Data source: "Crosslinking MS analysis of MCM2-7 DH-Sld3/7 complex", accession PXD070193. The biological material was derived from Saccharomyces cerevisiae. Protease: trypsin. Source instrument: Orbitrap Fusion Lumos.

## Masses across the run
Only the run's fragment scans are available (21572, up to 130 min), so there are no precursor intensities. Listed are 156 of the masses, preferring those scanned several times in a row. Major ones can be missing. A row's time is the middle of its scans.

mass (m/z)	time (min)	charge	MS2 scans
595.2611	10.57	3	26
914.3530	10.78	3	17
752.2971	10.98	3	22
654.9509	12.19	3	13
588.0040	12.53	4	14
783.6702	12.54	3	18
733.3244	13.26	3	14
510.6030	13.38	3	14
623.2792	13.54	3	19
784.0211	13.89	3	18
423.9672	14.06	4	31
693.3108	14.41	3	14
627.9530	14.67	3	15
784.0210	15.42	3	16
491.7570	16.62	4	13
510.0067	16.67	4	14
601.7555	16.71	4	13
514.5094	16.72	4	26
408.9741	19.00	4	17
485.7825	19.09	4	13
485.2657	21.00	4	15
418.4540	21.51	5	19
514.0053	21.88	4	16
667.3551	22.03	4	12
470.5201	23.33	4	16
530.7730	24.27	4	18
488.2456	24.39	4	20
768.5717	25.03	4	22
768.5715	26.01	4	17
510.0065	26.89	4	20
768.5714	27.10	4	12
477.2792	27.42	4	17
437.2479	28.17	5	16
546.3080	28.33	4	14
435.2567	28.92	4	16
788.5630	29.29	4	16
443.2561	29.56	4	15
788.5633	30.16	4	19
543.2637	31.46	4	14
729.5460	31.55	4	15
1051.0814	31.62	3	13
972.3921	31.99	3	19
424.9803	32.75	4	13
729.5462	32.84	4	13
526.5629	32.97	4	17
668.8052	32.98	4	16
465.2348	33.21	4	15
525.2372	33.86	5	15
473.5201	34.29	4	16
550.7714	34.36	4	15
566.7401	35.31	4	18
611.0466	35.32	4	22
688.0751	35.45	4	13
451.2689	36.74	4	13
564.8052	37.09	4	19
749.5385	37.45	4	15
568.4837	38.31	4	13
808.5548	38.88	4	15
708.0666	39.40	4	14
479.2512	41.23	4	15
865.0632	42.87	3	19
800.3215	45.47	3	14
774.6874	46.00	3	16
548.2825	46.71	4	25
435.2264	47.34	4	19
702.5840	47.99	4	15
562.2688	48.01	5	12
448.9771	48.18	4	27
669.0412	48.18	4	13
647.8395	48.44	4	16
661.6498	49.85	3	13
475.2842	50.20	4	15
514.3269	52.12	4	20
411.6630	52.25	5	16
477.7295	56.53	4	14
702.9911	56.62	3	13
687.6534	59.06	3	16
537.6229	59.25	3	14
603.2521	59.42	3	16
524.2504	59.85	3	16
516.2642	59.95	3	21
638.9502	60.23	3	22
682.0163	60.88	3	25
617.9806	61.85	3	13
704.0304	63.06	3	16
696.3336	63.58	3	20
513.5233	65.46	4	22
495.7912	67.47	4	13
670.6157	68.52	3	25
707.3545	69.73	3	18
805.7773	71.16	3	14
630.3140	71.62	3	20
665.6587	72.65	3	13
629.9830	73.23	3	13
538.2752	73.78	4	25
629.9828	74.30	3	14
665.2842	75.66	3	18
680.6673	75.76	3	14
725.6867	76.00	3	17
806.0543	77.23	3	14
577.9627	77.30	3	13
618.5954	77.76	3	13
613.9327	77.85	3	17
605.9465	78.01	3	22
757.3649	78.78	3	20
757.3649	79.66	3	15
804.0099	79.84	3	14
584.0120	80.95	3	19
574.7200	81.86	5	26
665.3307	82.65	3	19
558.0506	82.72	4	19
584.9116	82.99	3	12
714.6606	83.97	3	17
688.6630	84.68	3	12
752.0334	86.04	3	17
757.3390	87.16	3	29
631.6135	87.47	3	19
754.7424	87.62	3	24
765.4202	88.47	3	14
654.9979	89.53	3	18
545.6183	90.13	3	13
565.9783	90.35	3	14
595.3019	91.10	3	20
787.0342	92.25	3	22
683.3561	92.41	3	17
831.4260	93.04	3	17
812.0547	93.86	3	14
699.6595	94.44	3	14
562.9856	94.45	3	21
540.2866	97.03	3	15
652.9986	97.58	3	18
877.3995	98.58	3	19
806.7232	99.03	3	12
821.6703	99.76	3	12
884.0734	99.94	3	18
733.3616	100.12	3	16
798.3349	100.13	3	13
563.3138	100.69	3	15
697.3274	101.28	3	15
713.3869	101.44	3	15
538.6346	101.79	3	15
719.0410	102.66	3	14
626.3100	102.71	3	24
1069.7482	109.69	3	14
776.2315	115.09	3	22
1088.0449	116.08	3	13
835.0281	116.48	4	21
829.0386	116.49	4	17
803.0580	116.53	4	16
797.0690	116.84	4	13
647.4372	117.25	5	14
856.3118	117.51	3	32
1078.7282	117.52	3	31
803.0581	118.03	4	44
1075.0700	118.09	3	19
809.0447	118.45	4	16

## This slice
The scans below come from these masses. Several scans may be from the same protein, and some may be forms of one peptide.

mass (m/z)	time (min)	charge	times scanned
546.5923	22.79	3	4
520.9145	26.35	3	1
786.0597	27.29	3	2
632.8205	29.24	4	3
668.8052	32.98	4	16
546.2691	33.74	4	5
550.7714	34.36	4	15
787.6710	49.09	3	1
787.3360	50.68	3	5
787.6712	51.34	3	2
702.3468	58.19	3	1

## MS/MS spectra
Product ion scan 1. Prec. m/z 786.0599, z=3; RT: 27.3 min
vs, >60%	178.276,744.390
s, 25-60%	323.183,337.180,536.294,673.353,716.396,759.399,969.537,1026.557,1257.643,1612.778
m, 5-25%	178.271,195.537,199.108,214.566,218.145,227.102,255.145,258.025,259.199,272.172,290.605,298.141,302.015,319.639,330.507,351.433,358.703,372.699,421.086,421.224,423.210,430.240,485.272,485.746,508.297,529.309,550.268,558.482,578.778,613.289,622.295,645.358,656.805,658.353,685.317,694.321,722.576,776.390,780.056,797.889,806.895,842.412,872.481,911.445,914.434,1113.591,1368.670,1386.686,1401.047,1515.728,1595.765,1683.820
Interpretation: REHLHAPEEGSSGPLTEVGTPR (confidence 99%)
Peak identities:
- int(TP), 199.11
- int(PE), 227.10
- y2-NH3, 255.15
- y2, 272.17
- int(APE), 298.14
- b5 2+, 337.18
- b6 2+, 372.70
- b7 2+, 421.22
- b3, 423.21
- y4, 430.24
- y9 2+, 485.27
- b8 2+, 485.75
- a4, 508.30
- y5, 529.31
- b4, 536.29
- b9 2+, 550.27
- b10 2+, 578.78
- b11-H2O 2+, 613.29
- b11 2+, 622.30
- a5, 645.36
- b12-H2O 2+, 656.81
- y6, 658.35
- b5, 673.35
- b13-H2O 2+, 685.32
- b13 2+, 694.32
- a6, 716.40
- b6, 744.39
- y7, 759.40
- precursor-H2O 3+, 780.06
- y16-H2O 2+, 797.89
- y16 2+, 806.90
- y17 2+, 842.41
- y8, 872.48
- b17 2+, 914.43
- y9, 969.54
- y10, 1026.56
- y11, 1113.59
- y13, 1257.64
- y14-H2O, 1368.67
- y14, 1386.69
- y15, 1515.73
- y16-NH3, 1595.77
- y16, 1612.78
- y17, 1683.82

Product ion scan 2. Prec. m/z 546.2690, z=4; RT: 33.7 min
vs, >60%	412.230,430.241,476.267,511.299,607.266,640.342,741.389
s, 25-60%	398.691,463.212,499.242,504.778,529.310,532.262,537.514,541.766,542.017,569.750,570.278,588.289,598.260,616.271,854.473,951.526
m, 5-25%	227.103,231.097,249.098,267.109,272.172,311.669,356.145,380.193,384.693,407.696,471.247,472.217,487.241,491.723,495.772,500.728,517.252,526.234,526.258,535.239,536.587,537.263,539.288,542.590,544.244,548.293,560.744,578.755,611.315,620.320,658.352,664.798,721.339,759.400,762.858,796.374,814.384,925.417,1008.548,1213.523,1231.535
Interpretation: no confident match

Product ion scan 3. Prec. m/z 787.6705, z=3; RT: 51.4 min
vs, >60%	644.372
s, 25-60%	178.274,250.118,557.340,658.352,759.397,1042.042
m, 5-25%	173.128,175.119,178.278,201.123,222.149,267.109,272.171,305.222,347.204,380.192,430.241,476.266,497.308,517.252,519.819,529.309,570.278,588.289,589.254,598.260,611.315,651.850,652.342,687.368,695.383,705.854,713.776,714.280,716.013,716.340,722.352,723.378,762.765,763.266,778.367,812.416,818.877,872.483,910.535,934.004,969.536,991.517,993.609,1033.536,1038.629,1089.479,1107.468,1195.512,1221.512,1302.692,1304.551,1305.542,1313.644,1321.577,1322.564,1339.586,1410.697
Interpretation: EHLHAPEEGS[Phospho]S[Phospho]GPLTEVGTPR with an M+1 precursor (confidence 99%)
Peak identities:
- y1, 175.12
- b2, 267.11
- y2, 272.17
- b3, 380.19
- y4, 430.24
- y9-H2O 2+, 476.27
- b4, 517.25
- y5, 529.31
- b5-H2O, 570.28
- b5, 588.29
- y6, 658.35
- y7, 759.40
- y8, 872.48
- y9, 969.54
- y20-NH3 2+, 1107.47

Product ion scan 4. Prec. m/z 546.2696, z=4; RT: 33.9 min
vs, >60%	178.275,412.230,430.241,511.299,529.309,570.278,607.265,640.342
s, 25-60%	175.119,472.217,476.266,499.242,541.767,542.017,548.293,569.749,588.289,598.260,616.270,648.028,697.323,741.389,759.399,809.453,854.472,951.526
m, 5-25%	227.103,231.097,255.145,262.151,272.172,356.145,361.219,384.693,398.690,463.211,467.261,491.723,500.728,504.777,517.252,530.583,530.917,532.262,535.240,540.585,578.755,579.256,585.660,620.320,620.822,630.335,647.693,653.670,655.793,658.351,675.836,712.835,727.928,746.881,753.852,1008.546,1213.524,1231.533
Against scan 1, the neutral mass is about 174.11 Da lighter. Shared peaks include that scan's y2, y4, y5 and y6.
Interpretation: EHLHAPEEGSSGPLT[Dehydrated]EVGTPR (confidence 70%) or EHLHAPEEGSSGPLTE[Dehydrated]VGTPR (confidence 10%)
Peak identities, assuming the first:
- y1, 175.12
- int(PE), 227.10
- y2-NH3, 255.15
- y2, 272.17
- int(PEE), 356.15
- b7-H2O 2+, 398.69
- y4-H2O, 412.23
- y4, 430.24
- b8-H2O 2+, 463.21
- y9-H2O 2+, 467.26
- b8 2+, 472.22
- y9 2+, 476.27
- b9-H2O 2+, 491.72
- b4-H2O, 499.24
- b9 2+, 500.73
- y10 2+, 504.78
- y5-H2O, 511.30
- b4, 517.25
- y5, 529.31
- b10-H2O 2+, 535.24
- precursor-H2O 4+, 541.77
- precursor-NH3 4+, 542.02
- y11 2+, 548.29
- b5-H2O, 570.28
- b11-H2O 2+, 578.76
- b11-H2O 2+ M+1, 579.26
- b5, 588.29
- b12-H2O 2+, 607.27
- b12 2+, 616.27
- y13 2+, 620.32
- y13 2+ M+1, 620.82
- y6-H2O, 640.34
- b13-H2O 2+, 655.79
- y6, 658.35
- y14-H2O 2+, 675.84
- y7, 741.39
- b15-H2O 2+, 753.85
- y8, 854.47
- y9, 951.53
- y10, 1008.55
- b12-H2O, 1213.52
- b12, 1231.53

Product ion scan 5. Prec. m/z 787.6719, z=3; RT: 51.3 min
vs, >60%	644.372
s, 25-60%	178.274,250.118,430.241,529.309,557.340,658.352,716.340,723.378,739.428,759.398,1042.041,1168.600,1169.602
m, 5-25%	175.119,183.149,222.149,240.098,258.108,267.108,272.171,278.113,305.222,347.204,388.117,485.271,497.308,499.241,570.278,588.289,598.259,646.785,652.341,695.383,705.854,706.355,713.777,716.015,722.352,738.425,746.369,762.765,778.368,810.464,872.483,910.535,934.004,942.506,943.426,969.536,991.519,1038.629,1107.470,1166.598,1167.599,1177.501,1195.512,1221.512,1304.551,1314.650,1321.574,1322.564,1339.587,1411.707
Interpretation: EHLHAPEEGS[Phospho]S[Phospho]GPLTEVGTPR with an M+1 precursor (confidence 99%)
Peak identities:
- y1, 175.12
- b2, 267.11
- y2, 272.17
- y4, 430.24
- y9 2+, 485.27
- b4-H2O, 499.24
- y5, 529.31
- b5-H2O, 570.28
- b5, 588.29
- y6, 658.35
- y7, 759.40
- y8, 872.48
- b8, 943.43
- y9, 969.54
- y20-NH3 2+, 1107.47

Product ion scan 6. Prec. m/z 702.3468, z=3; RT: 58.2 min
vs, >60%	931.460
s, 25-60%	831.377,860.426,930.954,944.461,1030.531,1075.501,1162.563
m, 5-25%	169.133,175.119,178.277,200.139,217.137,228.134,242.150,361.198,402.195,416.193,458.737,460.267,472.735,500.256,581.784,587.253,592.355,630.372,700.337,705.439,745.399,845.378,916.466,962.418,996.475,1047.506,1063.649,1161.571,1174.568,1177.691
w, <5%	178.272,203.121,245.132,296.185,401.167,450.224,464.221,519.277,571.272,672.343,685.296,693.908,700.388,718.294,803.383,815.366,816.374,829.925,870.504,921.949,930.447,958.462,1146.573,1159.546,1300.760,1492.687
Interpretation: IMSDRNNLMVADDK[Acetyl]VWR (confidence 90%)
Peak identities:
- y1, 175.12
- int(NL-CO), 200.14
- a2, 217.14
- int(NL), 228.13
- b2, 245.13
- y2, 361.20
- int(DDK[Acetyl]), 401.17
- b7 2+, 416.19
- y3, 460.27
- b8-NH3 2+, 464.22
- b8 2+, 472.74
- y4, 630.37
- y5, 745.40
- a7, 803.38
- y13 2+, 829.93
- b7, 831.38
- y6, 860.43
- a8, 916.47
- y15-H2O 2+, 921.95
- y15 2+, 930.95
- y7, 931.46
- b8, 944.46
- y16 2+, 996.48
- y8, 1030.53
- a9, 1047.51
- b9, 1075.50
- a10, 1146.57
- y9, 1161.57
- b10, 1174.57

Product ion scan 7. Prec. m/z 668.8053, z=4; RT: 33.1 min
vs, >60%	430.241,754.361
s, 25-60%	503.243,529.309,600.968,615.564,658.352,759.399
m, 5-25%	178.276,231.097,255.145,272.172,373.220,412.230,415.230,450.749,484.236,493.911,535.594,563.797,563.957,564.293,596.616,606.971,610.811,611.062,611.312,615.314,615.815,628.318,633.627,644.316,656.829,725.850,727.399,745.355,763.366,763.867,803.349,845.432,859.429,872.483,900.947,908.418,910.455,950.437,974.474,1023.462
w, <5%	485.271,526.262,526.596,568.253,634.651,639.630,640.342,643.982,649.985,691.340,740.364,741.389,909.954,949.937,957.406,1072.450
Relative to scan 1, the neutral mass is about 316.03 Da heavier. Recurring here: that scan's y2, y4, y5, y6, y7, y8 and y9 2+. Moved by the same mass, divided by the ion's charge: that scan's b17 2+ to 1072.45 (b18 2+ here).
Interpretation: RREHLHAPEEGS[Phospho]S[Phospho]GPLTEVGTPR (confidence 99%)
Peak identities:
- int(TE), 231.10
- y2-NH3, 255.15
- y2, 272.17
- y3, 373.22
- y4-H2O, 412.23
- b6 2+, 415.23
- y4, 430.24
- b7 2+, 450.75
- y9 2+, 485.27
- y5, 529.31
- b9 2+, 563.80
- b9 2+ M+1, 564.29
- b10 2+, 628.32
- y6-H2O, 640.34
- precursor-H3PO4 4+, 644.32
- b11 2+, 656.83
- y6, 658.35
- b12-H3PO4 2+, 691.34
- y7-H2O, 741.39
- y7, 759.40
- b14-H3PO4 2+, 803.35
- y8, 872.48
- b16-H3PO4 2+, 908.42
- b16 2+, 957.41
- b18-H3PO4 2+, 1023.46
- b18 2+, 1072.45

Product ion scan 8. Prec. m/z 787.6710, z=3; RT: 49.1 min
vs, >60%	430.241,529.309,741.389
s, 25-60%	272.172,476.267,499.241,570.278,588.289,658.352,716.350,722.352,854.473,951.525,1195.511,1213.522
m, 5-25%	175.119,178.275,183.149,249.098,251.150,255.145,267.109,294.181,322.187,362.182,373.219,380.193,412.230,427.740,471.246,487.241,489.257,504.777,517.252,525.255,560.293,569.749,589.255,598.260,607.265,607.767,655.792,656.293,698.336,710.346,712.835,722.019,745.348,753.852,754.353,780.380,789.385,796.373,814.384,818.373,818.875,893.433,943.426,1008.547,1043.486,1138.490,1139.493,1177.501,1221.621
Interpretation: EHLHAPEEGSS[Phospho]GPLT[Phospho]EVGTPR with an M+1 precursor (confidence 50%) or EHLHAPEEGS[Phospho]SGPLT[Phospho]EVGTPR with an M+1 precursor (confidence 50%)
Peak identities, assuming the first:
- y1, 175.12
- b2-H2O, 249.10
- int(HL), 251.15
- y2-NH3, 255.15
- b2, 267.11
- y2, 272.17
- int(LHA), 322.19
- b3-H2O, 362.18
- y3, 373.22
- b3, 380.19
- y4-H2O, 412.23
- y8-H3PO4 2+, 427.74
- y4, 430.24
- y9-H3PO4 2+, 476.27
- a4, 489.26
- b4-H2O, 499.24
- y10-H3PO4 2+, 504.78
- b4, 517.25
- y9 2+, 525.26
- y5, 529.31
- a5, 560.29
- b5-H2O, 570.28
- b5, 588.29
- b12-H3PO4 2+, 607.27
- b12-H3PO4 2+ M+1, 607.77
- b13-H3PO4 2+, 655.79
- b13-H3PO4 2+ M+1, 656.29
- y6, 658.35
- y7-H3PO4, 741.39
- b7-H2O, 796.37
- b7, 814.38
- y8-H3PO4, 854.47
- b8, 943.43
- y9-H3PO4, 951.53
- y10-H3PO4, 1008.55
- b12-H3PO4, 1213.52

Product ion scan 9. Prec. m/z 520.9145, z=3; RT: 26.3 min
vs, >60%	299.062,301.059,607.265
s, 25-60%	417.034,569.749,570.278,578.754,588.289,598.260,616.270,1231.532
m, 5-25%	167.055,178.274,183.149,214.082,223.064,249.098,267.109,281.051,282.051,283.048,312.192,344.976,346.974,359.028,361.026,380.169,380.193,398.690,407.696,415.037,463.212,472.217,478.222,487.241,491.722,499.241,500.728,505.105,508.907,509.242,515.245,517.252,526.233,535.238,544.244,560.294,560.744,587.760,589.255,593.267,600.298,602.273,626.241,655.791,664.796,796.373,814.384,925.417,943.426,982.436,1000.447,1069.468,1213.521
Interpretation: EHLHAPEEGSSGPLT (confidence 99%)
Peak identities:
- b2-H2O, 249.10
- b2, 267.11
- y3-H2O, 312.19
- b3, 380.19
- b7-H2O 2+, 398.69
- b7 2+, 407.70
- b8-H2O 2+, 463.21
- b8 2+, 472.22
- b9-H2O 2+, 491.72
- b4-H2O, 499.24
- b9 2+, 500.73
- b4, 517.25
- b10-H2O 2+, 535.24
- b10 2+, 544.24
- a5, 560.29
- b5-H2O, 570.28
- b11-H2O 2+, 578.75
- b11 2+, 587.76
- b5, 588.29
- y7-H2O, 600.30
- b12-H2O 2+, 607.27
- b12 2+, 616.27
- b13-H2O 2+, 655.79
- b13 2+, 664.80
- b7-H2O, 796.37
- b7, 814.38
- b8-H2O, 925.42
- b8, 943.43
- b9-H2O, 982.44
- b9, 1000.45
- b10-H2O, 1069.47
- b12-H2O, 1213.52
- b12, 1231.53

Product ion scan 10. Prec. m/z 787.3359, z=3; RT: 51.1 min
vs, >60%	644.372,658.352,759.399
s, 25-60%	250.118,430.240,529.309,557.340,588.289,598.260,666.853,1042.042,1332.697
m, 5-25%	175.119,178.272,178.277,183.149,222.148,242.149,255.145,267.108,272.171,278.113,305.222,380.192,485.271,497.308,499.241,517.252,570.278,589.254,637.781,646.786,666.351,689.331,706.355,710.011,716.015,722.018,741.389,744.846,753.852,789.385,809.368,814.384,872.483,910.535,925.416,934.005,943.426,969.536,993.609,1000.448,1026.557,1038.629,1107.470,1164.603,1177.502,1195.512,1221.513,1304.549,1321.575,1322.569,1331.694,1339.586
Against scan 7, the neutral mass is about 312.21 Da lighter. Recurring here: that scan's y2, y4, y5, y6, y7, y8 and y9 2+.
Interpretation: EHLHAPEEGS[Phospho]S[Phospho]GPLTEVGTPR (confidence 99%)
Peak identities:
- y1, 175.12
- y2-NH3, 255.15
- b2, 267.11
- y2, 272.17
- b3, 380.19
- y4, 430.24
- y9 2+, 485.27
- b4-H2O, 499.24
- b4, 517.25
- y5, 529.31
- b5-H2O, 570.28
- b5, 588.29
- y6, 658.35
- y7-H2O, 741.39
- y7, 759.40
- b7, 814.38
- y8, 872.48
- b8-H2O, 925.42
- b8, 943.43
- y9, 969.54
- b9, 1000.45
- y10, 1026.56
- y20-NH3 2+, 1107.47

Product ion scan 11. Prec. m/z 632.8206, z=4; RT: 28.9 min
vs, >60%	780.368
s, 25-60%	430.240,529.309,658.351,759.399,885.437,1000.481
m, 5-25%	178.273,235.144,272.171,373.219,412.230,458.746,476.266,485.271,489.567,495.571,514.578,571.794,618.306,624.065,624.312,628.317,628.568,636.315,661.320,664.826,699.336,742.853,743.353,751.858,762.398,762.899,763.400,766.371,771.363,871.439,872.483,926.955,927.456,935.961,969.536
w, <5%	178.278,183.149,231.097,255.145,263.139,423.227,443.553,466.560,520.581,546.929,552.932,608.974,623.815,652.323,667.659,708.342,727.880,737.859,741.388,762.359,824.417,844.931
Interpretation: RREHLH[Oxidation]APEEGSSGPLTEVGTPR (confidence 35%) or RREH[Oxidation]LHAPEEGSSGPLTEVGTPR (confidence 35%)
Peak identities, assuming the first:
- int(TE), 231.10
- y2-NH3, 255.15
- y2, 272.17
- y3, 373.22
- y4-H2O, 412.23
- b6 2+, 423.23
- y4, 430.24
- b11 3+, 443.55
- b7 2+, 458.75
- y9-H2O 2+, 476.27
- y9 2+, 485.27
- b14 3+, 520.58
- y5, 529.31
- b15 3+, 552.93
- b9 2+, 571.79
- b17 3+, 624.31
- precursor-H2O 4+, 628.32
- precursor-NH3 4+, 628.57
- b10 2+, 636.32
- y6, 658.35
- b11 2+, 664.83
- b12-H2O 2+, 699.34
- b12 2+, 708.34
- y7-H2O, 741.39
- b13-H2O 2+, 742.85
- b13-H2O 2+ M+1, 743.35
- b13 2+, 751.86
- y7, 759.40
- b14-H2O 2+, 771.36
- b14 2+, 780.37
- y8, 872.48
- b16 2+, 885.44
- b17-H2O 2+, 926.96
- b17-NH3 2+, 927.46
- b17 2+, 935.96
- y9, 969.54
- b18 2+, 1000.48

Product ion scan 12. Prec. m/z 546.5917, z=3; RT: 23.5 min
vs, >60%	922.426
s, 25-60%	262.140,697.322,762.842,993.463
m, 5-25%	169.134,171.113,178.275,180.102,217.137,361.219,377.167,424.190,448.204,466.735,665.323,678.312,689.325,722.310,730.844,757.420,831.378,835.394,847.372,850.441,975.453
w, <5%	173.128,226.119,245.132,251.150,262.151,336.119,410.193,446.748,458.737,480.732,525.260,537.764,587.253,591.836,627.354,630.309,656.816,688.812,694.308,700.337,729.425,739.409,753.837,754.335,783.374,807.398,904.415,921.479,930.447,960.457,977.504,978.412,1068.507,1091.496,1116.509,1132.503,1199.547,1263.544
Interpretation: IM[Oxidation]SDRNNLMVADDK (confidence 90%) or IMSDRNNLM[Oxidation]VADDK (confidence 5%)
Peak identities, assuming the first:
- y2, 262.14
- y3, 377.17
- b7 2+, 424.19
- y4, 448.20
- b8 2+, 480.73
- precursor-CH4SO 3+, 525.26
- y6, 678.31
- b12 2+, 688.81
- y12 2+, 689.33
- y13-CH4SO 2+, 730.84
- y13-H2O 2+, 753.84
- y13-NH3 2+, 754.34
- y13 2+, 762.84
- b7-CH4SO, 783.37
- b7, 847.37
- b8, 960.46
- b9, 1091.50

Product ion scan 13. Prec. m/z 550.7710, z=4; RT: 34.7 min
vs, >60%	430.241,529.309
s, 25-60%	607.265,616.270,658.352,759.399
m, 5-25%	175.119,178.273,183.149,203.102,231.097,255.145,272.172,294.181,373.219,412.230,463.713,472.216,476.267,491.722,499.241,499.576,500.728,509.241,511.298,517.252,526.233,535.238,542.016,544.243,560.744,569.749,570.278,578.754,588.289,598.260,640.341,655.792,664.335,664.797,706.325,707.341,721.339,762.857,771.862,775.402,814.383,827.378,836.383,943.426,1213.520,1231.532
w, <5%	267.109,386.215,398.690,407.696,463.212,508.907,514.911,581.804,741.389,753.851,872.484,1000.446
Compared with scan 1, this peptide measures about 156.10 Da lighter. The peaks in common include scan 1's y2, y4, y5, y6, y7 and y8. Shifted by that mass, divided by the ion's charge: that scan's b3 to 267.11 (b2 here), b5 to 517.25 (b4 here), b6 to 588.29 (b5 here), b8 2+ to 407.70 (b7 2+ here), b9 2+ to 472.22 (b8 2+ here).
Interpretation: EHLHAPEEGSSGPLTEVGTPR (confidence 99%)
Peak identities:
- y1, 175.12
- int(TE-CO), 203.10
- int(TE), 231.10
- y2-NH3, 255.15
- b2, 267.11
- y2, 272.17
- y3, 373.22
- b7-H2O 2+, 398.69
- b7 2+, 407.70
- y4-H2O, 412.23
- y4, 430.24
- b8-H2O 2+, 463.21
- b8-H2O 2+ M+1, 463.71
- b8 2+, 472.22
- y9-H2O 2+, 476.27
- b9-H2O 2+, 491.72
- b4-H2O, 499.24
- b9 2+, 500.73
- y5-H2O, 511.30
- b15 3+, 514.91
- b4, 517.25
- y5, 529.31
- b10-H2O 2+, 535.24
- b10 2+, 544.24
- b5-H2O, 570.28
- b11-H2O 2+, 578.75
- b5, 588.29
- b12-H2O 2+, 607.27
- b12 2+, 616.27
- y6-H2O, 640.34
- b13-H2O 2+, 655.79
- y6, 658.35
- b13 2+, 664.80
- b14 2+, 721.34
- y7-H2O, 741.39
- y7, 759.40
- b15-H2O 2+, 762.86
- b15 2+, 771.86
- b7, 814.38
- b16-H2O 2+, 827.38
- b16 2+, 836.38
- y8, 872.48
- b8, 943.43
- b9, 1000.45
- b12-H2O, 1213.52
- b12, 1231.53

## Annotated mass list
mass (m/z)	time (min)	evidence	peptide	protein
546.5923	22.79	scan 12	IM[Oxidation]SDRNNLMVADDK (site uncertain)	MCM3
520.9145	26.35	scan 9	EHLHAPEEGSSGPLT	MCM3
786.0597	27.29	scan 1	REHLHAPEEGSSGPLTEVGTPR	MCM3
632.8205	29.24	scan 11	RREHLH[Oxidation]APEEGSSGPLTEVGTPR (only a guess)	MCM3, if the peptide is right
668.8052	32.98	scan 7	RREHLHAPEEGS[Phospho]S[Phospho]GPLTEVGTPR	MCM3
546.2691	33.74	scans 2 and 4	EHLHAPEEGSSGPLT[Dehydrated]EVGTPR (uncertain)	MCM3, if the peptide is right
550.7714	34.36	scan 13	EHLHAPEEGSSGPLTEVGTPR	MCM3
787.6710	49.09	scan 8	EHLHAPEEGSS[Phospho]GPLT[Phospho]EVGTPR with an M+1 precursor (site uncertain)	MCM3
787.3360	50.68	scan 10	EHLHAPEEGS[Phospho]S[Phospho]GPLTEVGTPR	MCM3
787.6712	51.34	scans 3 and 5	EHLHAPEEGS[Phospho]S[Phospho]GPLTEVGTPR with an M+1 precursor	MCM3
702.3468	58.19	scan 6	IMSDRNNLMVADDK[Acetyl]VWR	MCM3

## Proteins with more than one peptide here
- Scans 1, 3, 5, 6, 7, 8, 9, 10, 12 and 13: 6 peptides of DNA replication licensing factor MCM3 (MCM3, P24279). These scans cover residues 848-870 and 954-970 of its 971 residues. Scans 4 and 11 may belong here too.